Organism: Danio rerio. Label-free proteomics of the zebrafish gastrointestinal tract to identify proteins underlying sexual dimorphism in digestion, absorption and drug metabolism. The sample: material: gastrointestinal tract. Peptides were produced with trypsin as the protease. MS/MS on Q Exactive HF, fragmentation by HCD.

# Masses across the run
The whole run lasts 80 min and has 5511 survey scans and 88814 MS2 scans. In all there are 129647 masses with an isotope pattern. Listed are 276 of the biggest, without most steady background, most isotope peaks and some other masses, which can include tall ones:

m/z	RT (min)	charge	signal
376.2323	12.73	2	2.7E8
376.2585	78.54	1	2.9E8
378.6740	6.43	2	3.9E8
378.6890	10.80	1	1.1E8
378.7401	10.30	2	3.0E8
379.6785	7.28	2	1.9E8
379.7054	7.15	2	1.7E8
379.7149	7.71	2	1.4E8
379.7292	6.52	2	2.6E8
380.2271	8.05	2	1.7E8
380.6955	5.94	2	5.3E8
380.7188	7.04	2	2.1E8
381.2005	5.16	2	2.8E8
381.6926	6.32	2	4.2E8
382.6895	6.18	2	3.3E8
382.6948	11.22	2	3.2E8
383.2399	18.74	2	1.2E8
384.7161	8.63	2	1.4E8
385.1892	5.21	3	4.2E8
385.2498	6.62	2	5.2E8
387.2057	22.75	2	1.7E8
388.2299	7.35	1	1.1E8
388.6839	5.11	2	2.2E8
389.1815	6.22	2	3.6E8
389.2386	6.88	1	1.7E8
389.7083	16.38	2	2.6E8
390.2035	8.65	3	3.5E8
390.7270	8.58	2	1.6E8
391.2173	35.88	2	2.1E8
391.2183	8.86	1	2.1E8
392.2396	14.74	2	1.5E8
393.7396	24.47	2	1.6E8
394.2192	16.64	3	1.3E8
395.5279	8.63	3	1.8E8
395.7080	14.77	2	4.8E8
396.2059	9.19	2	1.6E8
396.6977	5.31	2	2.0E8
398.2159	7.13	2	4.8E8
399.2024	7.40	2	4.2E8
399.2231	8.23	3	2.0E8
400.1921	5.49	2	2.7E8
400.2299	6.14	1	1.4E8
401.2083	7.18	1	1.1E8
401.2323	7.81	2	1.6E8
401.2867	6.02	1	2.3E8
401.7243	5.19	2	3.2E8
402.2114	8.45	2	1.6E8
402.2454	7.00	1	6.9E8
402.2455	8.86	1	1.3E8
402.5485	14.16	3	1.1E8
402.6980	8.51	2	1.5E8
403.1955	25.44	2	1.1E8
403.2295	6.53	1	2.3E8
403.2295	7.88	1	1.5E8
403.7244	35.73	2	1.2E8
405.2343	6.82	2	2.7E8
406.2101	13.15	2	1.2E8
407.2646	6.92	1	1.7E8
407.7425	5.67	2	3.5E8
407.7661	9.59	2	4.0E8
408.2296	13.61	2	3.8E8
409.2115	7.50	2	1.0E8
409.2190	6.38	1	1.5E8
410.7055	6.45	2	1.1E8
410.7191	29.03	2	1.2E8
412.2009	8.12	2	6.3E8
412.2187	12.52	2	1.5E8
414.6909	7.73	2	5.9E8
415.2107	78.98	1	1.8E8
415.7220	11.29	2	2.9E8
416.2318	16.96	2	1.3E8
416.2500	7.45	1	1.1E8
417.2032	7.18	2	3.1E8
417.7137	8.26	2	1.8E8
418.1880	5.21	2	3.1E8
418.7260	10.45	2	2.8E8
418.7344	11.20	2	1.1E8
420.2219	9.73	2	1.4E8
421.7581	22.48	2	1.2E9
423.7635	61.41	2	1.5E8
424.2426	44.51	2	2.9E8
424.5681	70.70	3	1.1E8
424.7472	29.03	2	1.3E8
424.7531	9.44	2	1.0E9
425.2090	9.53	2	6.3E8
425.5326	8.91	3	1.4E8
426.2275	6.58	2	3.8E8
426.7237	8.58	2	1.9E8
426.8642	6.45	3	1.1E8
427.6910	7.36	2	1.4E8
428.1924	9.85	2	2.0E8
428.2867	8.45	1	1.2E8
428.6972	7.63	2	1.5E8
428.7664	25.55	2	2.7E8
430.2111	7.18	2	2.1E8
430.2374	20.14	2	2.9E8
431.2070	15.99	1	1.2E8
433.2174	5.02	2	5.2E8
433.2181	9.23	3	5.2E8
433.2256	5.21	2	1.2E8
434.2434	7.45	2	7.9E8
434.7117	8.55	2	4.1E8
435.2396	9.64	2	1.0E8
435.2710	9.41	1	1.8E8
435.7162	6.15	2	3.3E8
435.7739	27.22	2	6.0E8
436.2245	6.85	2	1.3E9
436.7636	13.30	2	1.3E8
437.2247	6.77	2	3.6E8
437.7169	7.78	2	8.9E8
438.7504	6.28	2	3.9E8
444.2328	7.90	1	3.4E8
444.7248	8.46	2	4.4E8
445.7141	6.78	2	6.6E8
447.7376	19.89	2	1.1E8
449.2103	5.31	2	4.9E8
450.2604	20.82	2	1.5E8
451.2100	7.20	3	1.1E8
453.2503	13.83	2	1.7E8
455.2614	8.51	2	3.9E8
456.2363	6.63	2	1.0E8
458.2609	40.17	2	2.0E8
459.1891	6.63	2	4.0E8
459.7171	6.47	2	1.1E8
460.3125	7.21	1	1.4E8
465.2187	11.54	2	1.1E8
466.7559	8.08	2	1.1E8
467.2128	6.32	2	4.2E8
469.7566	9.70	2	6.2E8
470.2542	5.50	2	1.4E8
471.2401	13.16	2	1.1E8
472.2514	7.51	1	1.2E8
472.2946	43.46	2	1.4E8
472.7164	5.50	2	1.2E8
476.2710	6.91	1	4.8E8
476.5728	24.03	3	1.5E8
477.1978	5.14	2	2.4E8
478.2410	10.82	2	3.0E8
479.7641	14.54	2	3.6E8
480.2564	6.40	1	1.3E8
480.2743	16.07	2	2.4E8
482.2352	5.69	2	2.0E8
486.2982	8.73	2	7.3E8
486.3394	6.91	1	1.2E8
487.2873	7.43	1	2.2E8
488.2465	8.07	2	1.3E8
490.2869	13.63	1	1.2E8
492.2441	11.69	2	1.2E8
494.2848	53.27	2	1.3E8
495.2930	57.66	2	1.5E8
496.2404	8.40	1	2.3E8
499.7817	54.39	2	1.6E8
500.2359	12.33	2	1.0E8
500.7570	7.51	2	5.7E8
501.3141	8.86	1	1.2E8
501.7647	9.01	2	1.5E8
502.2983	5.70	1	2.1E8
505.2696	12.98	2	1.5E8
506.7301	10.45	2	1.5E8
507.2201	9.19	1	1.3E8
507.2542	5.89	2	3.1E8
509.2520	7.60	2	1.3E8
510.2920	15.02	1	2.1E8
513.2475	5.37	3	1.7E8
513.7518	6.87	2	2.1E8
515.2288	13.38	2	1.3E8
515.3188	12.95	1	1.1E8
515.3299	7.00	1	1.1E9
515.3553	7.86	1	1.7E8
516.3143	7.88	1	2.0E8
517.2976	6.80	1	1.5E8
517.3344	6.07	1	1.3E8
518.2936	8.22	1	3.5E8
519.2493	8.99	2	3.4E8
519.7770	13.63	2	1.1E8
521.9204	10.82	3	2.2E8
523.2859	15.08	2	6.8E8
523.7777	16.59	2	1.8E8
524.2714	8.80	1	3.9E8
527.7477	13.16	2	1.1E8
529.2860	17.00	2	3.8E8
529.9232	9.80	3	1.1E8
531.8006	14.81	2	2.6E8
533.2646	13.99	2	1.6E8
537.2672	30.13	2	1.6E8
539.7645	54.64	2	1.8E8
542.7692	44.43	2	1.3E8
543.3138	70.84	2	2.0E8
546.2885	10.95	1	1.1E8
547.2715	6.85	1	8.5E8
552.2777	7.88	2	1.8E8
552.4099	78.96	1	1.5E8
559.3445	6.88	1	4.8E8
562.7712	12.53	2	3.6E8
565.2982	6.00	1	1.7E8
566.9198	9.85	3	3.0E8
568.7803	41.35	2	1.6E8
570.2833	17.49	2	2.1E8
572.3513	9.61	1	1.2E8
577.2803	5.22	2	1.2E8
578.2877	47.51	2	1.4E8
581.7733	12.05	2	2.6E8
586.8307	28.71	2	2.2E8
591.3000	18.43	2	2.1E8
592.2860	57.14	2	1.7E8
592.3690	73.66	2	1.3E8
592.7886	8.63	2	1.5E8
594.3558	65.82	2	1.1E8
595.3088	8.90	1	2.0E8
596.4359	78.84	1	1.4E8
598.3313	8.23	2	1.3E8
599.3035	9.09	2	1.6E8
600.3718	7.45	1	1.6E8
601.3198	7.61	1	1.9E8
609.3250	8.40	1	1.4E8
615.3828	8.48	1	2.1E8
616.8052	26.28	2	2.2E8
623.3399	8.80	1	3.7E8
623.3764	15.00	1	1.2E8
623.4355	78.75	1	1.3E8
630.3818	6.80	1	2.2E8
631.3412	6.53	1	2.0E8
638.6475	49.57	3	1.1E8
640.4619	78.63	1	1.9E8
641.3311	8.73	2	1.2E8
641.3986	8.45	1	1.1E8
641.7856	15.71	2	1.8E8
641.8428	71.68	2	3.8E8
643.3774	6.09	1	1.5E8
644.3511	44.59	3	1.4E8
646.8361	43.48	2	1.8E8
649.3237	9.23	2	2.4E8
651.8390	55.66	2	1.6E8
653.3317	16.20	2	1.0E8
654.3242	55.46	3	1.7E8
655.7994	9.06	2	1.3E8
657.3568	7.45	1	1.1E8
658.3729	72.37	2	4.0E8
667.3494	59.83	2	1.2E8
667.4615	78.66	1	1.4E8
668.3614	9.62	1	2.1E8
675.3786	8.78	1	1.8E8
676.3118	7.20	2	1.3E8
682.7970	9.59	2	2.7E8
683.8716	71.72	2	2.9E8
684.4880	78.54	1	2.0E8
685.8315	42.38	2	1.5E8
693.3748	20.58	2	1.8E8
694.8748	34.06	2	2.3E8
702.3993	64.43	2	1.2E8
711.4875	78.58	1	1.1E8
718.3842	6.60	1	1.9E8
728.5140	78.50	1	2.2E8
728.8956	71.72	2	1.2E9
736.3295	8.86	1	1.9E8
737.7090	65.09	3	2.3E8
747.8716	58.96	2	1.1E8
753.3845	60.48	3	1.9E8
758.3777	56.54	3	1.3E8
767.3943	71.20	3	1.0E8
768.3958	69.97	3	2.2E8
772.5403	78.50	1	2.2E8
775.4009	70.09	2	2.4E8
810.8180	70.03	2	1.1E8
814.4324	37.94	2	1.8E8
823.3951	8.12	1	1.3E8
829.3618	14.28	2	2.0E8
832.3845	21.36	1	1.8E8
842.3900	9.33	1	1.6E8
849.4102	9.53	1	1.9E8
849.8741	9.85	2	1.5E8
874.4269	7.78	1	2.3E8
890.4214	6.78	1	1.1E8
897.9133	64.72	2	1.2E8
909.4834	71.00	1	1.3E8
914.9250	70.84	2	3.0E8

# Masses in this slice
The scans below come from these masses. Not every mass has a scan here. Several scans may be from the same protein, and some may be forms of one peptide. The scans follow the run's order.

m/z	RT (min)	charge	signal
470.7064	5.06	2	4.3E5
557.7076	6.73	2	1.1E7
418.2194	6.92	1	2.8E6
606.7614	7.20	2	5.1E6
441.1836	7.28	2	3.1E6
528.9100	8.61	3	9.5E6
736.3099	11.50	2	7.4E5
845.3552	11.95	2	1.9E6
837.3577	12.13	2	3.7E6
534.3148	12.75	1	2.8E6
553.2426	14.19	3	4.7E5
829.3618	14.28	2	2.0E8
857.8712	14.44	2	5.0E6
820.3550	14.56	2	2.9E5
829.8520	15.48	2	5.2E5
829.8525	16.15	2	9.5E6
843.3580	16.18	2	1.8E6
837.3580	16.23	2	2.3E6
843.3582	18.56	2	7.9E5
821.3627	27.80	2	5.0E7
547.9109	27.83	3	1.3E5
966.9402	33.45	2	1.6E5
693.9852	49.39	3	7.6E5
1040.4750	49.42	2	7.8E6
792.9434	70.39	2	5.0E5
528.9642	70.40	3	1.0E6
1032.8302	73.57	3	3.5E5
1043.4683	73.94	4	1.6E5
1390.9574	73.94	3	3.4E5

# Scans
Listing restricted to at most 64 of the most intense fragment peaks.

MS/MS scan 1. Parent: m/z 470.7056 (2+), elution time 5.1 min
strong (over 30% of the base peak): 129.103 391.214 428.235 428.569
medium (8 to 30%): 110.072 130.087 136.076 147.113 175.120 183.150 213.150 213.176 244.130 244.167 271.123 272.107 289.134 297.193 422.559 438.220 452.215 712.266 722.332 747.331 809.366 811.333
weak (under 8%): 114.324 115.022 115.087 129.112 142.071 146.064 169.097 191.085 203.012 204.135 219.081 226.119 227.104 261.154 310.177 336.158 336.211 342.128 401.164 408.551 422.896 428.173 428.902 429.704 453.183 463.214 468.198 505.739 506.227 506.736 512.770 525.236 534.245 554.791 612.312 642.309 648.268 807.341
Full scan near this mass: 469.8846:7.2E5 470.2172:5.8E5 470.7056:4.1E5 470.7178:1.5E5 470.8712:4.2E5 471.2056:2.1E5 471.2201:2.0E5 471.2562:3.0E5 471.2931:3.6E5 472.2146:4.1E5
Labelled peaks: y1-H2O (129.103) | y1 (147.113) | y8 (809.366) | y7 (722.332) | y1-NH3 (130.087) | y2-NH3 (244.130) | a2 (191.085) | b2 (219.081) | y4 (463.214) | y2 (261.154) | y5 (534.245)
Rank 1: MSSTADSNK (prob. 90%)

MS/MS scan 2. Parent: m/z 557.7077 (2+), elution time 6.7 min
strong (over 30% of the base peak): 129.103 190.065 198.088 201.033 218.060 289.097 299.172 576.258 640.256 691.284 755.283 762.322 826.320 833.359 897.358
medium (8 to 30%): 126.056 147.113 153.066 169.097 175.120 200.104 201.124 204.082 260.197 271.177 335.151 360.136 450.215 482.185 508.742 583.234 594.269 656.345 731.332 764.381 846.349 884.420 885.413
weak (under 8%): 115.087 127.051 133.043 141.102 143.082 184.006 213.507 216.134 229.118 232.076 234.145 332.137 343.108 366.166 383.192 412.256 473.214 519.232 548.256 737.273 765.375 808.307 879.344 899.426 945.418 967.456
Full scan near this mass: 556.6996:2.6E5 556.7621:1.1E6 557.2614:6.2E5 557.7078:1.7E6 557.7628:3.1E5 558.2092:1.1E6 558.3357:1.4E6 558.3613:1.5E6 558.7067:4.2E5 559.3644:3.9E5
Labelled peaks: y6 (755.283) | b2 (218.060) | y8 (897.358) | y7 (826.320) | y5 (640.256) | y8-CH4SO (833.359) | b3 (289.097) | y7-CH4SO (762.322) | y5-CH4SO (576.258) | y6-CH4SO (691.284) | a2 (190.065) | y1 (175.120) | y4 (583.234) | y2 (335.151) | y3 (482.185) | b4 (360.136) | internal C(+57.02)A-CO (204.082) | internal AA-CO (115.087) | a4 (332.137) | internal AA (143.082) | imm. C(cam) (133.043) | y8-H2O (879.344) | y4-CH4SO (519.232) | internal C(+57.02)A (232.076) | y7-H2O (808.307) | y6-H2O (737.273)
Rank 1: GC(+57.02)AADGTM(+15.99)C(+57.02)R (prob. 99%)

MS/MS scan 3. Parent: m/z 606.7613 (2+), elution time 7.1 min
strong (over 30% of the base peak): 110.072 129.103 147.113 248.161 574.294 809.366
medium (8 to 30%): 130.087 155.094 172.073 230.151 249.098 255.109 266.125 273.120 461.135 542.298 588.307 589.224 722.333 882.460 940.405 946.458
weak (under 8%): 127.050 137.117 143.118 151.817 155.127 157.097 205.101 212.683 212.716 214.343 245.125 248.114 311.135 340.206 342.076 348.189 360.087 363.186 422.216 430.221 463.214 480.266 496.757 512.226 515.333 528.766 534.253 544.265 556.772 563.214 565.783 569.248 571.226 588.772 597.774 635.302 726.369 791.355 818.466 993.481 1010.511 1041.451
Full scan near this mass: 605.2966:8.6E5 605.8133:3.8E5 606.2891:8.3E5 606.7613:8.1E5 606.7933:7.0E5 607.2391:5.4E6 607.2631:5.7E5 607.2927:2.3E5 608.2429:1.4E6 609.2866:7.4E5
Against scan 1, the neutral mass is about 272.11 Da heavier. Recurring here: that scan's y1, y4, y5, y7 and y8.
Labelled peaks: y8 (809.366) | y1 (147.113) | y1-H2O (129.103) | y7 (722.333) | y9 (940.405) | b3 (273.120) | b2 (172.073) | b3-H2O (255.109) | y1-NH3 (130.087) | y3 (348.189) | y10-H2O++ (512.226) | y10 (1041.451) | y6 (635.302) | y5 (534.253) | y4 (463.214) | y8-H2O (791.355) | y11-H2O++ (569.248) | a3 (245.125)
Rank 1: GNTMSSTADSNK (prob. 99%)

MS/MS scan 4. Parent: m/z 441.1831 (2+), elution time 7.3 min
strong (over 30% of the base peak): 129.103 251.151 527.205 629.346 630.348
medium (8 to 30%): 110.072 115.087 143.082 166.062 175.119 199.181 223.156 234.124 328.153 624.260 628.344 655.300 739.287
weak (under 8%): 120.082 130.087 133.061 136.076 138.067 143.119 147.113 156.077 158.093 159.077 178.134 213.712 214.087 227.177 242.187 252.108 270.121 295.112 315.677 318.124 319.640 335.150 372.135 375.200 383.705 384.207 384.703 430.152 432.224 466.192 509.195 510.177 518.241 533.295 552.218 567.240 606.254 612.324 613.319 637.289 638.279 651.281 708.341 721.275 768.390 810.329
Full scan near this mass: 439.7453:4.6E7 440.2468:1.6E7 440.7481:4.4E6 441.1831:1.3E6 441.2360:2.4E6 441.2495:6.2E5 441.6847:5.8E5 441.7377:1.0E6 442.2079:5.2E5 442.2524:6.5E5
Labelled peaks: y6 (739.287) | y5 (624.260) | a2 (115.087) | b2 (143.082) | y1 (175.119) | y3 (466.192) | y6-H2O (721.275) | y7 (810.329) | y4 (567.240) | y5-H2O (606.254) | y1-NH3 (158.093) | y2 (335.150) | y2-NH3 (318.124)
Rank 1: AADGTMC(+57.02)R (prob. 99%)

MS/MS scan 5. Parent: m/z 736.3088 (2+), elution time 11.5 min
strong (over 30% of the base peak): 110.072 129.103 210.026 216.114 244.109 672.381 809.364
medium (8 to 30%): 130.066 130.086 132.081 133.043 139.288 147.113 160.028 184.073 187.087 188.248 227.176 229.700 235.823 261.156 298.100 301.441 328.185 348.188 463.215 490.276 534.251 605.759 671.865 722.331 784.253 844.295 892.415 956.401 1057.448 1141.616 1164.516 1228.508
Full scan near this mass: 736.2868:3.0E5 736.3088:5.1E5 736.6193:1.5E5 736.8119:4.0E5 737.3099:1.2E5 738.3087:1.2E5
Against scan 3, this peptide measures about 259.10 Da heavier. The peaks in common include that scan's y1, y3, y4, y5, y7 and y8.
Labelled peaks: y8 (809.364) | a2 (216.114) | b2 (244.109) | y1-H2O (129.103) | y1 (147.113) | y9 (956.401) | y12-CH4SO (1164.516) | y7 (722.331) | y3 (348.188) | y12 (1228.508) | y10 (1057.448) | y4 (463.215) | y12-H2O++ (605.759) | y5 (534.251) | y1-NH3 (130.086) | y2 (261.156)
Rank 1: GWGNTM(+15.99)SSTADSNK (prob. 99%)

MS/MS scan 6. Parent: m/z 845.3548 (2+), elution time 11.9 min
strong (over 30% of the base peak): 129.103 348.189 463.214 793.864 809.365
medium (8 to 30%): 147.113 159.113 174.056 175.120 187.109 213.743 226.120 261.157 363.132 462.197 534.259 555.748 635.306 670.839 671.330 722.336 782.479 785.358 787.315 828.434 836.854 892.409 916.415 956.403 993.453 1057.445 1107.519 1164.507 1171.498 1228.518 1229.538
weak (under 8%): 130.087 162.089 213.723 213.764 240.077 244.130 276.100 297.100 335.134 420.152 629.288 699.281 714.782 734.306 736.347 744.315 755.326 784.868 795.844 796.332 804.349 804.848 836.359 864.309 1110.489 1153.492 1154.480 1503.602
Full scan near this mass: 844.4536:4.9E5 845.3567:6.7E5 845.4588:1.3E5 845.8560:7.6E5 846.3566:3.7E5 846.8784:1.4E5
Relative to scan 5, this peptide measures about 218.09 Da heavier. Recurring here: scan 5's y3, y4, y5, y7, y8, y9, y10 and y12. Shifted by that mass: that scan's b2 to 462.197 (b4 here).
Labelled peaks: y8 (809.365) | y3 (348.189) | y4 (463.214) | y1-H2O (129.103) | y7 (722.336) | y9 (956.403) | y10 (1057.445) | y5 (534.259) | y2 (261.157) | y6 (635.306) | y12 (1228.518) | a2 (159.113) | y9-CH4SO (892.409) | b2 (187.109) | y11 (1171.498) | b3-H2O (226.120) | y1 (147.113) | y10-CH4SO (993.453) | precursor-NH3++ (836.854) | b4 (462.197) | y15-NH3++ (787.315) | internal SGW(+31.99) (363.132) | precursor-H2O++ (836.359) | y1-NH3 (130.087) | b7 (734.306) | b3 (244.130) | y14 (1503.602) | y11-H2O (1153.492) | y13-H2O++ (714.782) | b8-NH3 (864.309) | internal GW(+31.99) (276.100) | y11-NH3 (1154.480) | internal SGW(+31.99)G (420.152)
Rank 1: VSGW(+31.99)GNTM(+15.99)SSTADSNK (prob. 90%)

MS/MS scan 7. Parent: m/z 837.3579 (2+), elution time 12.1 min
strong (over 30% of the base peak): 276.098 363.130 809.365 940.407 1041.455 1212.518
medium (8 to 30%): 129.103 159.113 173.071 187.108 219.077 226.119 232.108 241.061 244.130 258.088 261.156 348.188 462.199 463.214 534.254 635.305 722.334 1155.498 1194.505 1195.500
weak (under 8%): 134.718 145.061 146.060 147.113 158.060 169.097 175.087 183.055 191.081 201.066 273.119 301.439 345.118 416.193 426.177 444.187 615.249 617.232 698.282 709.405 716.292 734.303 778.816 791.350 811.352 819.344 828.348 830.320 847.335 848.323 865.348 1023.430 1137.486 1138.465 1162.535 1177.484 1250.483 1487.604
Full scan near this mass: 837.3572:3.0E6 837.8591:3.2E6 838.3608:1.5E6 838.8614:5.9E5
Against scan 6, the neutral mass is about 15.99 Da lighter. Recurring here: scan 6's y1, y2, y3, y4, y5, y6, y7 and y8. Shifted by that mass: scan 6's y9 to 940.407, y10 to 1041.455, y11 to 1155.498, y12 to 1212.518, y14 to 1487.604.
Labelled peaks: y12 (1212.518) | y8 (809.365) | y9 (940.407) | internal GW(+31.99) (276.098) | internal SGW(+31.99) (363.130) | y10 (1041.455) | y7 (722.334) | y4 (463.214) | b3-H2O (226.119) | b4 (462.199) | y3 (348.188) | y11 (1155.498) | y12-NH3 (1195.500) | y6 (635.305) | y5 (534.254) | b2 (187.108) | y1-H2O (129.103) | y12-H2O (1194.505) | b3 (244.130) | y2 (261.156) | a2 (159.113) | internal SGW(+31.99)-H2O (345.118) | y1 (147.113) | b4-H2O (444.187) | internal SG (145.061) | b2-H2O (169.097) | y11-NH3 (1138.465) | y8-H2O (791.350) | precursor-H2O++ (828.348) | internal GNT (273.119) | b6-H2O (615.249) | b8-H2O (847.335) | b8 (865.348) | y14 (1487.604) | y11-H2O (1137.486) | y15-H2O++ (778.816) | b8-NH3 (848.323)
Rank 1: VSGW(+31.99)GNTMSSTADSNK (prob. 90%)

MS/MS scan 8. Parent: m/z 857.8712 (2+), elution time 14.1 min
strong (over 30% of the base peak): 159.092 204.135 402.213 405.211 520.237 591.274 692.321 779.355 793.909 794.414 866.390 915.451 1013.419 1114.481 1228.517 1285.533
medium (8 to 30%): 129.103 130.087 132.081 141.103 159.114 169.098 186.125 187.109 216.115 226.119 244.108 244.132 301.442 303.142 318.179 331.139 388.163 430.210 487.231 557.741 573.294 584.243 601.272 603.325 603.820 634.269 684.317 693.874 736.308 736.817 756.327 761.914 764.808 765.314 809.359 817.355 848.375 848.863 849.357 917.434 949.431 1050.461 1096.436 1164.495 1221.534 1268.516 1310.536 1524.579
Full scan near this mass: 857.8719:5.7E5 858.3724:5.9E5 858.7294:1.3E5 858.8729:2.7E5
Labelled peaks: none made
Rank 1: no peptide assigned

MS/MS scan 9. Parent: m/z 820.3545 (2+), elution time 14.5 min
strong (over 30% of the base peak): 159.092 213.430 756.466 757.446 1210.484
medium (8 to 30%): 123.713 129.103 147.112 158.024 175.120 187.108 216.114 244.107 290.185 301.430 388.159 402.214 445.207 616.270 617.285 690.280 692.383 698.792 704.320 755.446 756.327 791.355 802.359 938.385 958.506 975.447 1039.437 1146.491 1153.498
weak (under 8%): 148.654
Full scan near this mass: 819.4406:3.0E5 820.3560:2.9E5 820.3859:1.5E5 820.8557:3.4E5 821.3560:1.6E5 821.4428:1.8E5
Labelled peaks: imm. W (159.092) | y12 (1210.484) | y7 (704.320) | y6 (617.285) | y10 (1039.437) | y8 (791.355) | y9 (938.385) | y1-H2O (129.103) | y11 (1153.498) | y4 (445.207) | internal SGWG (388.159) | y13++ (698.792) | y1 (147.112) | y13-NH3++ (690.280) | b2 (187.108)
Rank 1: VSGWGNTM(+15.99)SSTAD(-18.01)SNK (prob. 40%); or VSGWGNTM(+15.99)SSTADS(-18.01)NK (prob. 35%); or VSGWGNTM(+15.99)SST(-18.01)ADSNK (prob. 10%)

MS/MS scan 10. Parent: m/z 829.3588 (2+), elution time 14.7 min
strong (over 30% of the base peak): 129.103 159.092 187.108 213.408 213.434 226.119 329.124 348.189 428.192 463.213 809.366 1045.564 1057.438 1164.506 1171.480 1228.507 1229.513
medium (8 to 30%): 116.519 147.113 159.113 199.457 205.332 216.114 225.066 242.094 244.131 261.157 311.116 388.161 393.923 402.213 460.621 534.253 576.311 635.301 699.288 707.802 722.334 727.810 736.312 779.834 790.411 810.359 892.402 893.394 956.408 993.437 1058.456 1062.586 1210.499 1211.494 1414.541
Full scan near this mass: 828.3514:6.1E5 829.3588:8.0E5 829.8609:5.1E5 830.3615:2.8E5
Compared with scan 6, this peptide measures about 31.99 Da lighter. Shared peaks include that scan's y5, y6, y7, y8, y9, y10, y11 and y12.
Labelled peaks: y12 13C (1229.513) | y12 (1228.507) | y8 (809.366) | y3 (348.189) | imm. W (159.092) | y1-H2O (129.103) | y4 (463.213) | y11 (1171.480) | b3-H2O (226.119) | b2 (187.108) | y10 (1057.438) | y9 (956.408) | y5 (534.253) | y2 (261.157) | y7 (722.334) | y12-NH3 (1211.494) | y12-H2O (1210.499) | b3 (244.131) | y15++ (779.834) | y6 (635.301) | y1 (147.113) | a2 (159.113) | y14++ (736.312) | y13++ (707.802) | y14-NH3++ (727.810) | internal SGWG (388.161) | y9-CH4SO (892.402) | y13-NH3++ (699.288)
Rank 1: VSGWGNTM(+15.99)SSTADSNK (prob. 99%)

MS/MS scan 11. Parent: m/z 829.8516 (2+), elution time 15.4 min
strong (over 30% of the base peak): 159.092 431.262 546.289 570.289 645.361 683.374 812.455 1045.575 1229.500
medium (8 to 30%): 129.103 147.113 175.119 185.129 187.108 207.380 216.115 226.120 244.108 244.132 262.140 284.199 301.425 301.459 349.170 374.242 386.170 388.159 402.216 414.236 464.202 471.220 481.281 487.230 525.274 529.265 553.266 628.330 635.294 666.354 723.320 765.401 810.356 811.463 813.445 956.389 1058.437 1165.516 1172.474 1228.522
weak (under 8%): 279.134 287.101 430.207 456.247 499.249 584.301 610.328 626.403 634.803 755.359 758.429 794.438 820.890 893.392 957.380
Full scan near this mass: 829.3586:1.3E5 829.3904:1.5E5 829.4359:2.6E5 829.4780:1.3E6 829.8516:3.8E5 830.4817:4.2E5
Compared with scan 10, the neutral mass is about 0.99 Da heavier. Shared peaks include scan 10's b2, b3 and y1. Moved by the same mass: scan 10's y2 to 262.140, y3 to 349.170, y4 to 464.202, y7 to 723.320, y8 to 810.356.
Labelled peaks: imm. W (159.092) | y12 (1229.500) | a4 (402.216) | y8 (810.356) | y1 (147.113) | y4 (464.202) | y1-H2O (129.103) | y2 (262.140) | y10 (1058.437) | b3-H2O (226.120) | y3 (349.170) | y11 (1172.474) | b3 (244.132) | y7 (723.320) | b2 (187.108) | b5 (487.230) | b4 (430.207) | y9-CH4SO (893.392) | y9 (957.380)
Rank 1: VSGWGNTM(+15.99)SSTADSN(+0.98)K (prob. 99%)

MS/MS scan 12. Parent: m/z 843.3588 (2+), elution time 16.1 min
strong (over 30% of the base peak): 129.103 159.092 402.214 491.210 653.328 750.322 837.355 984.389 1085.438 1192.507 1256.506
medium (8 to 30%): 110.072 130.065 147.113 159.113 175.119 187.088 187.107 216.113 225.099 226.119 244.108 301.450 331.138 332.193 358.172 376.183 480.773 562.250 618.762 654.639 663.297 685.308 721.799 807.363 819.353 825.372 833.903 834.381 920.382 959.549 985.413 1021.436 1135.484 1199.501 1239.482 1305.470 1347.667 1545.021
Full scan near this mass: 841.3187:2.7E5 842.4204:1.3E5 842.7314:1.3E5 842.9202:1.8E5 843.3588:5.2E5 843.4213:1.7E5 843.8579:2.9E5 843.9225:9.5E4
Compared with scan 10, this peptide measures about 28.00 Da heavier. Shared peaks include scan 10's b2 and y1. Moved by the same mass: scan 10's y3 to 376.183, y4 to 491.210, y5 to 562.250, y6 to 663.297, y7 to 750.322.
Labelled peaks: y12 (1256.506) | imm. W (159.092) | y12-CH4SO (1192.507) | y8 (837.355) | y1-H2O (129.103) | y10 (1085.438) | y7 (750.322) | y9 (984.389) | y4 (491.210) | b3-H2O (226.119) | y6 (663.297) | y11-CH4SO (1135.484) | y11 (1199.501) | b2 (187.107) | internal GW (244.108) | y12-NH3 (1239.482) | internal GW-CO (216.113) | y5 (562.250) | y13++ (721.799) | internal SGW (331.138) | y3-H2O (358.172) | y3 (376.183) | a2 (159.113) | y1 (147.113) | y8-H2O (819.353)
Rank 1: VSGWGNTM(+15.99)SSTADS(+27.99)NK (prob. 90%)

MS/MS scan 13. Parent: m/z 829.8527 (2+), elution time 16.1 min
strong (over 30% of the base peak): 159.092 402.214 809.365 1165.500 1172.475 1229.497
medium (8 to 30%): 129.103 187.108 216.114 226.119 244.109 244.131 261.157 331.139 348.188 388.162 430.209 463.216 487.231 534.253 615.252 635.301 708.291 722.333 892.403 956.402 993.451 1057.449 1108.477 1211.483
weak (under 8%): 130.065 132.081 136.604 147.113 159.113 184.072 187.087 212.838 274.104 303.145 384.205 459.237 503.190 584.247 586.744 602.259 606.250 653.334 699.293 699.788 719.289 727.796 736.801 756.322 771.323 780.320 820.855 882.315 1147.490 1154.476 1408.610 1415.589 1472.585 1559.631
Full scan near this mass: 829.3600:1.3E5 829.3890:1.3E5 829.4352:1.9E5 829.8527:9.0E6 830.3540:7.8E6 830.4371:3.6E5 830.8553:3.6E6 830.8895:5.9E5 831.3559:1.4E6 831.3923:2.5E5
Same precursor as scan 11. A modification may sit on another residue here, which would move the fragments between the two sites. Recurring here: scan 11's b2, b3, b4, b5, y1, y11 and y12.
Labelled peaks: y12 (1229.497) | imm. W (159.092) | a4 (402.214) | y11 (1172.475) | y12-CH4SO (1165.500) | y8 (809.365) | y10 (1057.449) | y9 (956.402) | y3 (348.188) | internal GW (244.109) | internal GW-CO (216.114) | y4 (463.216) | y12++ (615.252) | y7 (722.333) | y6 (635.301) | b3-H2O (226.119) | y13++ (708.291) | y11-CH4SO (1108.477) | y5 (534.253) | y1-H2O (129.103) | internal SGWG (388.162) | b5 (487.231) | y12-H2O (1211.483) | y9-CH4SO (892.403) | b4 (430.209) | y10-CH4SO (993.451) | b2 (187.108) | internal SGW (331.139) | y2 (261.157) | b3 (244.131) | y15++ (780.320) | y1 (147.113) | a2 (159.113) | y14++ (736.801) | y12-H2O++ (606.250) | a5 (459.237) | precursor-H2O++ (820.855) | b6 (602.259) | y14-H2O++ (727.796) | y13-H2O++ (699.293) | y13 (1415.589) | y15 (1559.631) | y14-CH4SO (1408.610) | y11++ (586.744) | y11-H2O (1154.476) | internal GN(+0.98)T (274.104) | b6-H2O (584.247)
Rank 1: VSGWGN(+0.98)TM(+15.99)SSTADSNK (prob. 99%)

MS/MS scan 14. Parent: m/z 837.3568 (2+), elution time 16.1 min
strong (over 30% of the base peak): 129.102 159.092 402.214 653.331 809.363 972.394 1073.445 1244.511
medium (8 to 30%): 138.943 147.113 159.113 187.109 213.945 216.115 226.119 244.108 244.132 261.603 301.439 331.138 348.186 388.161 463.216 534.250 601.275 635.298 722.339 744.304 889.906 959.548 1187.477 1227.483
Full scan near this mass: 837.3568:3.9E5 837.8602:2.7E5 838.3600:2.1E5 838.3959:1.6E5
Same precursor as scan 7, but 4 min later. A modification may sit on another residue here, which would move the fragments between the two sites. The peaks in common include that scan's b3, y1, y3, y4, y5, y6, y7 and y8.
Labelled peaks: y12 (1244.511) | imm. W (159.092) | y10 (1073.445) | y8 (809.363) | y9 (972.394) | y1-H2O (129.102) | y3 (348.186) | y11 (1187.477) | internal GW (244.108) | y4 (463.216) | y5 (534.250) | y12-NH3 (1227.483) | b3-H2O (226.119) | y6 (635.298) | internal SGWG (388.161) | y7 (722.339) | y1 (147.113) | internal GW-CO (216.115) | a2 (159.113) | b2 (187.109) | y14++ (744.304) | b3 (244.132) | b6 (601.275)
Rank 1: VSGWGNTM(+31.99)SSTADSNK (prob. 90%)

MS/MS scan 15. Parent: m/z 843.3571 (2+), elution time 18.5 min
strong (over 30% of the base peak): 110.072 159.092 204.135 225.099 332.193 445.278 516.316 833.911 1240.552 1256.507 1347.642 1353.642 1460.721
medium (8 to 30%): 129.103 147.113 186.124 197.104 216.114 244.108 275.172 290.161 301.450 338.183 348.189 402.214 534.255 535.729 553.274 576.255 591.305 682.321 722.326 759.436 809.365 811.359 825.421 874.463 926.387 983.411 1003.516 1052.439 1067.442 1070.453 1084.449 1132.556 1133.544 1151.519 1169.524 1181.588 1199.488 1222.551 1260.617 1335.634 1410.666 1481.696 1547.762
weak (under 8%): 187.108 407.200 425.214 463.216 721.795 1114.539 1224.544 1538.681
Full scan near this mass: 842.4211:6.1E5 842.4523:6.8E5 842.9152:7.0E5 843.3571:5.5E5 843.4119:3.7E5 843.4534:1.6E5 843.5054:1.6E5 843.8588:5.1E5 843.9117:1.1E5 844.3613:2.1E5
The same precursor as scan 12, but 2 min later. A modification may sit on another residue here, which would move the fragments between the two sites. Shared peaks include scan 12's b2, y1, y11, y12 and y13++.
Labelled peaks: y12 (1256.507) | imm. W (159.092) | y1-H2O (129.103) | y11 (1199.488) | y8 (809.365) | precursor-CH4SO++ (811.359) | y1 (147.113) | y7 (722.326) | y3 (348.189) | y5 (534.255) | y10-H2O (1067.442) | y4 (463.216) | y13++ (721.795) | b2 (187.108)
Rank 1: VSGWGNT(+27.99)M(+15.99)SSTADSNK (prob. 85%)

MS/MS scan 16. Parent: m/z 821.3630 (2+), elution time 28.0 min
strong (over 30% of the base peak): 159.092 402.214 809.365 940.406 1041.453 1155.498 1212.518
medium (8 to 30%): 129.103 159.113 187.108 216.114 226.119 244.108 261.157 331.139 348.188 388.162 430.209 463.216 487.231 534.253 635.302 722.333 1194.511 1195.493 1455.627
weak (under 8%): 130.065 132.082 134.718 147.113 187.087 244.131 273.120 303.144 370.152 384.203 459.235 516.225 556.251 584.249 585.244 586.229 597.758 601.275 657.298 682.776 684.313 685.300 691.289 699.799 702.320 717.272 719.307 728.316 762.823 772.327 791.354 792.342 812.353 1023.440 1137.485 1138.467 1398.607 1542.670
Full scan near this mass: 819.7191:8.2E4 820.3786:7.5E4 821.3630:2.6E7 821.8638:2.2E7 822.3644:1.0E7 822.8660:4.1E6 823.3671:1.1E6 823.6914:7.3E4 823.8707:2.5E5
Against scan 10, this peptide measures about 15.99 Da lighter. Shared peaks include scan 10's y1, y2, y3, y4, y5, y6, y7 and y8. Shifted by that mass, divided by the ion's charge: scan 10's y9 to 940.406, y10 to 1041.453, y11 to 1155.498, y12 to 1212.518, y13++ to 699.799.
Labelled peaks: y12 (1212.518) | y8 (809.365) | y9 (940.406) | imm. W (159.092) | y10 (1041.453) | a4 (402.214) | y11 (1155.498) | y7 (722.333) | y3 (348.188) | internal GW (244.108) | y12-NH3 (1195.493) | y4 (463.216) | internal GW-CO (216.114) | y6 (635.302) | b3-H2O (226.119) | y5 (534.253) | y12-H2O (1194.511) | y1-H2O (129.103) | y14 (1455.627) | internal SGWG (388.162) | b4 (430.209) | internal SGW (331.139) | b2 (187.108) | a2 (159.113) | b5 (487.231) | y2 (261.157) | y13-NH3++ (691.289) | y11-NH3 (1138.467) | y1 (147.113) | y13++ (699.799) | b6-NH3 (584.249) | y14-H2O++ (719.307) | y13 (1398.607) | y15-H2O++ (762.823) | b3 (244.131) | y10-H2O (1023.440) | precursor-H2O++ (812.353) | b6 (601.275) | b7-H2O (684.313) | y11-H2O (1137.485) | b7-NH3 (685.300) | b7 (702.320) | y8-H2O (791.354) | a5 (459.235) | y14++ (728.316) | y12-H2O++ (597.758) | y8-NH3 (792.342) | internal GNT (273.120)
Rank 1: VSGWGNTMSSTADSNK (prob. 99%)

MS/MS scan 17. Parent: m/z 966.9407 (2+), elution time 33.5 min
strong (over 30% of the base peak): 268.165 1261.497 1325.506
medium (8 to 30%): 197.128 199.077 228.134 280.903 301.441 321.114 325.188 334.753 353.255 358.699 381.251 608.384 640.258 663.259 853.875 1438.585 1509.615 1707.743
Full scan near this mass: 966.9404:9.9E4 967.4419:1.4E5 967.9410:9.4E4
Labelled peaks: y12 (1325.506) | internal PVA (268.165) | b2 (228.134) | internal PVAL (381.251) | y12++ (663.259) | b6 (608.384) | y14 (1509.615) | y5 (640.258) | y13 (1438.585) | b3 (325.188) | internal PV (197.128)
Rank 1: VQPVALPNGC(+57.02)AADGTM(+15.99)C(+57.02)R (prob. 90%)

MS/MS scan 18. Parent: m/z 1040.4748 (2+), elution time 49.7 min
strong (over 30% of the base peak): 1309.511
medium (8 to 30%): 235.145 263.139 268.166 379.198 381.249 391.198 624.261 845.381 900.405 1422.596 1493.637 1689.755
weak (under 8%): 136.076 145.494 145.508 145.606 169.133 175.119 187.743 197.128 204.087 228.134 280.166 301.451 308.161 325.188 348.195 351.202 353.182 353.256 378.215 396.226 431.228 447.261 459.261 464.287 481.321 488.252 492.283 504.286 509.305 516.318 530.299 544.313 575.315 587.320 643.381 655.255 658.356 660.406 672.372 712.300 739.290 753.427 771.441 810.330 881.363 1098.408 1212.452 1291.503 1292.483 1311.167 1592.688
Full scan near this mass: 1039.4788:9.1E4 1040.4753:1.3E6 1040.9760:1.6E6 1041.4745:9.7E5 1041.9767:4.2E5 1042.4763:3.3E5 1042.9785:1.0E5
Compared with scan 4, this peptide measures about 1198.58 Da heavier. Recurring here: scan 4's y1, y5, y6 and y7.
Labelled peaks: y12 (1309.511) | y16 (1689.755) | y5 (624.261) | internal PVA (268.166) | b3 (391.198) | y14 (1493.637) | y13 (1422.596) | a2 (235.145) | internal PVAL (381.249) | b2 (263.139) | y16++ (845.381) | y17-H2O++ (900.405) | imm. Y (136.076) | b6 (658.356) | y10 (1098.408) | b7 (771.441) | y12++ (655.255) | internal VQP (325.188) | y12-NH3 (1292.483) | y6 (739.290) | internal PV-CO (169.133) | internal PV (197.128) | internal VQ (228.134) | y11 (1212.452) | y15 (1592.688) | y7 (810.330) | b5 (587.320) | y8 (881.363) | y12-H2O (1291.503) | internal QPVA (396.226) | y1 (175.119) | b4 (488.252) | b7-H2O (753.427)
Rank 1: YVQPVALPNGC(+57.02)AADGTMC(+57.02)R (prob. 99%)

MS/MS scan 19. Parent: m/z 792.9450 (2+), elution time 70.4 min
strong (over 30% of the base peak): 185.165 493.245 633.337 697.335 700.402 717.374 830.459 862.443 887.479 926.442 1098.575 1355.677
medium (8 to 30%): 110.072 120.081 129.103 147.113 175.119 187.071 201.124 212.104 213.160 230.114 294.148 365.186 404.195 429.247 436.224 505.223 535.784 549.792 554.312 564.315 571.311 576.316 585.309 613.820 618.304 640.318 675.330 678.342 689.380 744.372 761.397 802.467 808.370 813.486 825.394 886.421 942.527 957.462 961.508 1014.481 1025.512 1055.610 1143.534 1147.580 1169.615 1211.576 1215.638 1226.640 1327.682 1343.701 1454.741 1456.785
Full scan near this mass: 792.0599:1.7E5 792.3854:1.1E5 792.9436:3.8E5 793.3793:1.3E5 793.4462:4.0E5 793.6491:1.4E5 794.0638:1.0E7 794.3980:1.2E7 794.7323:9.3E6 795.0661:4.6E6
Labelled peaks: y6 (700.402) | y10 (1215.638) | y8 (942.527) | y1 (175.119) | y7 (813.486) | y11 (1343.701) | y9 (1055.610) | y12 (1456.785)
Rank 1: KLQC(+57.02)LEIPILSDR (prob. 90%)

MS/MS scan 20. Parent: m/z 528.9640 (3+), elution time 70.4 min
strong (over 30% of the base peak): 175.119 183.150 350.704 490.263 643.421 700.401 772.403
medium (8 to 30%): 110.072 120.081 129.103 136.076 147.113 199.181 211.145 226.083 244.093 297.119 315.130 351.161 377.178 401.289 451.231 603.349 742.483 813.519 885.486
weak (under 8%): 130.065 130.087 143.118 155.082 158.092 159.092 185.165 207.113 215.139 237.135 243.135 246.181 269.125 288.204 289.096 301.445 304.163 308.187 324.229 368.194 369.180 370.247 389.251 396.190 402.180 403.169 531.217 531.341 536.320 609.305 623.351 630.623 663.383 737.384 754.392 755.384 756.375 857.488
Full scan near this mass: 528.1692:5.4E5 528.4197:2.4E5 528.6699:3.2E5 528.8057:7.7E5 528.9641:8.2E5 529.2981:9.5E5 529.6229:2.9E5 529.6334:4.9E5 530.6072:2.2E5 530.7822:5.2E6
Labelled peaks: y6 (700.401) | y4 (490.263) | b6 (772.403) | y6++ (350.704) | y1 (175.119) | internal IP-CO (183.150) | y5 (603.349) | b7 (885.486) | internal IP (211.145) | y3 (377.178) | a7 (857.488) | internal LE (243.135) | internal LQC(+57.02) (402.180) | b3 (370.247) | b6-H2O (754.392) | y1-NH3 (158.092) | b6-NH3 (755.384) | internal LE-CO (215.139) | internal QC(+57.02) (289.096) | internal IPI (324.229)
Rank 1: KLQC(+57.02)LEIPILSDR (prob. 99%)

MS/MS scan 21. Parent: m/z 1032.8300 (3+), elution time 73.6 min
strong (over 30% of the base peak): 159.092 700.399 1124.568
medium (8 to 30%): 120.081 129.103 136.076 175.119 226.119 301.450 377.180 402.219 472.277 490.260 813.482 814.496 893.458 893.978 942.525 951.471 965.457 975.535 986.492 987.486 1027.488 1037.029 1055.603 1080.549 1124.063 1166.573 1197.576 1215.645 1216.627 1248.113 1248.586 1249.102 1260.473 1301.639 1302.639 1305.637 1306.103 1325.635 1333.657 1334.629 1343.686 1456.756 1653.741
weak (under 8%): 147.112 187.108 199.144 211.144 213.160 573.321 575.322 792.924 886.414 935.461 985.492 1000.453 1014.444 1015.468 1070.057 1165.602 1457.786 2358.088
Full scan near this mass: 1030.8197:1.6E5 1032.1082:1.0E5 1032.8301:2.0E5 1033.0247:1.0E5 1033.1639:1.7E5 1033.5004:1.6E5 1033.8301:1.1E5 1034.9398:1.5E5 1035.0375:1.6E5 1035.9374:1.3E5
Labelled peaks: y6 (700.399) | imm. W (159.092) | y20++ 13C (1124.568) | y10 (1215.645) | y8 (942.525) | y24++ (1333.657) | y1 (175.119) | y7 (813.482) | y11 (1343.686) | y20++ (1124.063) | y9 (1055.603) | y19++ (1080.549) | y21++ (1197.576) | y12 (1456.756) | b3-H2O (226.119) | y22++ (1248.113) | y24-CH4SO++ (1301.639) | y18++ (1037.029) | y4 (490.260) | y3 (377.180) | b2 (187.108) | internal IP (211.144)
Rank 1: VSGWGNTM(+15.99)SSTADSNKLQC(+57.02)LEIPILSDR isolated at M+1 (prob. 95%)

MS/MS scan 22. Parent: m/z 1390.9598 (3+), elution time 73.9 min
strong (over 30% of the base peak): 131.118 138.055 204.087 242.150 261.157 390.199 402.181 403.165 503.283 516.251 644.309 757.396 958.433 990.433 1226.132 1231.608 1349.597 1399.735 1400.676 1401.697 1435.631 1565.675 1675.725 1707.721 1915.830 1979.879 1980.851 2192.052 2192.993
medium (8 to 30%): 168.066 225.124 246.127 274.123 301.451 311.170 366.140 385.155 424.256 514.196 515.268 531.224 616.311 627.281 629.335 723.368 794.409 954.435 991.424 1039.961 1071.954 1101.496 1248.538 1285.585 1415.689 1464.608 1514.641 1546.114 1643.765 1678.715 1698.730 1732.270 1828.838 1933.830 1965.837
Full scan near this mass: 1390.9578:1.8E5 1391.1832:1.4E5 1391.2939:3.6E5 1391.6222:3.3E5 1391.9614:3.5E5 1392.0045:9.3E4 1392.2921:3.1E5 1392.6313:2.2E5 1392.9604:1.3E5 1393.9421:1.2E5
Labelled peaks: b5 (644.309) | y18++ (990.433) | b3 (402.181) | internal C(+57.02)LE (403.165) | y30++ (1707.721) | b2 (242.150) | internal C(+57.02)LEI (516.251) | y18-CH4SO++ (958.433) | b6 (757.396) | y12 (1349.597) | y3 (261.157) | y14 (1565.675) | y18 (1979.879) | b18 (2192.052) | y5 (503.283) | y4 (390.199) | y8 (794.409) | y7 (723.368) | internal C(+57.02)L (274.123) | internal QC(+57.02)LE (531.224) | y9 (954.435) | y10 (1101.496) | b4 (515.268) | b3-NH3 (385.155) | y13 (1464.608) | a5 (616.311) | b5-NH3 (627.281) | y19++ (1071.954) | y15 (1678.715) | y11 (1248.538) | b2-NH3 (225.124) | y30-H2O++ (1698.730) | y12-CH4SO (1285.585) | internal C(+57.02)L-CO (246.127) | y19-CH4SO++ (1039.961) | y32++ (1828.838) | y27++ (1546.114)
Rank 1: LQC(+57.02)LEIPILSDRDC(+57.02)NNSYPGM(+15.99)ITDTM(+15.99)FC(+57.02)AGYLEGGK (prob. 98%)

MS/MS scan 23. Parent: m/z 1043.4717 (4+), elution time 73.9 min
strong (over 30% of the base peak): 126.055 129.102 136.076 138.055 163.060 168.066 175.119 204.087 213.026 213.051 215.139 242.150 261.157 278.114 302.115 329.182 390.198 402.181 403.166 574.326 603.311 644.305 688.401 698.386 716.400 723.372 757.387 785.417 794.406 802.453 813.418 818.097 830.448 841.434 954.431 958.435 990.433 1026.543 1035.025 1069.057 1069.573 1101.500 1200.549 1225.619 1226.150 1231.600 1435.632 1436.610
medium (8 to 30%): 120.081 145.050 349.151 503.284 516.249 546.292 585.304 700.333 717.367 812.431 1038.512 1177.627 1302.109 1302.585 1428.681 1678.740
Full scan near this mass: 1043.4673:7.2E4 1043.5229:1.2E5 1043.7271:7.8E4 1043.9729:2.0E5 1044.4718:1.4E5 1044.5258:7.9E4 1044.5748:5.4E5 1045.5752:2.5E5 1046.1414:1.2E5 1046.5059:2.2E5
Same neutral mass as scan 22, in a different charge state and at about the same time. Recurring here: scan 22's y4, y5, y7, y8, y9, y10, y15 and y18++.
Labelled peaks: b2 (242.150) | y10 (1101.500) | y7 (723.372) | y3 (261.157) | internal C(+57.02)LE (403.166) | imm. Y (136.076) | y9 (954.431) | y18-CH4SO++ (958.435) | b5 (644.305) | y18++ (990.433) | internal PGM(+15.99) (302.115) | y1-H2O (129.102) | y8 (794.406) | b3 (402.181) | y4 (390.198) | y25-NH3++ (1436.610) | b6 (757.387) | y5 (503.284) | internal C(+57.02)LEI (516.249) | imm. F (120.081) | y15 (1678.740)
Rank 1: LQC(+57.02)LEIPILSDRDC(+57.02)NNSYPGM(+15.99)ITDTM(+15.99)FC(+57.02)AGYLEGGK (prob. 90%)

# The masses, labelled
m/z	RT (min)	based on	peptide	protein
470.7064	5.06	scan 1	MSSTADSNK	prss59.1
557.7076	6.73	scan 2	GC(+57.02)AADGTM(+15.99)C(+57.02)R	prss59.1
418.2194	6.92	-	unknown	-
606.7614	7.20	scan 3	GNTMSSTADSNK	prss59.1
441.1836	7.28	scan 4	AADGTMC(+57.02)R	prss59.1
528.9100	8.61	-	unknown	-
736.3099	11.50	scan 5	GWGNTM(+15.99)SSTADSNK	prss59.1
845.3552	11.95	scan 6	VSGW(+31.99)GNTM(+15.99)SSTADSNK	prss59.1
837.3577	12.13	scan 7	VSGW(+31.99)GNTMSSTADSNK	prss59.1
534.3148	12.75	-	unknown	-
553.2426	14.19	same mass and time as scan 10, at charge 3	VSGWGNTM(+15.99)SSTADSNK	prss59.1
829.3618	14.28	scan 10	VSGWGNTM(+15.99)SSTADSNK	prss59.1
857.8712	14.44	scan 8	unknown	-
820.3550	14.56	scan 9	VSGWGNTM(+15.99)SSTAD(-18.01)SNK (site uncertain)	prss59.1
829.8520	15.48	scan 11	VSGWGNTM(+15.99)SSTADSN(+0.98)K	prss59.1
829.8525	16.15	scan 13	VSGWGN(+0.98)TM(+15.99)SSTADSNK	prss59.1
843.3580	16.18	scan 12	VSGWGNTM(+15.99)SSTADS(+27.99)NK	prss59.1
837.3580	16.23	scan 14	VSGWGNTM(+31.99)SSTADSNK	prss59.1
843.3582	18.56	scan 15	VSGWGNT(+27.99)M(+15.99)SSTADSNK	prss59.1
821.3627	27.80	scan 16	VSGWGNTMSSTADSNK	prss59.1
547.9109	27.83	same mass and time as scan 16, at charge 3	VSGWGNTMSSTADSNK	prss59.1
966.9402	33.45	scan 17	VQPVALPNGC(+57.02)AADGTM(+15.99)C(+57.02)R	prss59.1
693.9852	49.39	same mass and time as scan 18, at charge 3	YVQPVALPNGC(+57.02)AADGTMC(+57.02)R	prss59.1
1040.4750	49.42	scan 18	YVQPVALPNGC(+57.02)AADGTMC(+57.02)R	prss59.1
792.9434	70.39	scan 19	KLQC(+57.02)LEIPILSDR	prss59.1
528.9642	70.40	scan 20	KLQC(+57.02)LEIPILSDR	prss59.1
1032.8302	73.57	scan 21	VSGWGNTM(+15.99)SSTADSNKLQC(+57.02)LEIPILSDR isolated at M+1	prss59.1
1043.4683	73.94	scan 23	LQC(+57.02)LEIPILSDRDC(+57.02)NNSYPGM(+15.99)ITDTM(+15.99)FC(+57.02)AGYLEGGK	prss59.1
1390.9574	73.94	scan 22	LQC(+57.02)LEIPILSDRDC(+57.02)NNSYPGM(+15.99)ITDTM(+15.99)FC(+57.02)AGYLEGGK	prss59.1

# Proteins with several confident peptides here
- Scans 1, 2, 3, 4, 5, 6, 7, 9, 10, 11, 12, 13, 14, 15, 16, 17, 18, 19, 20, 21, 22 and 23: 11 peptides of trypsin (prss59.1, F1R894). These scans cover residues 119-189 of its 242 residues.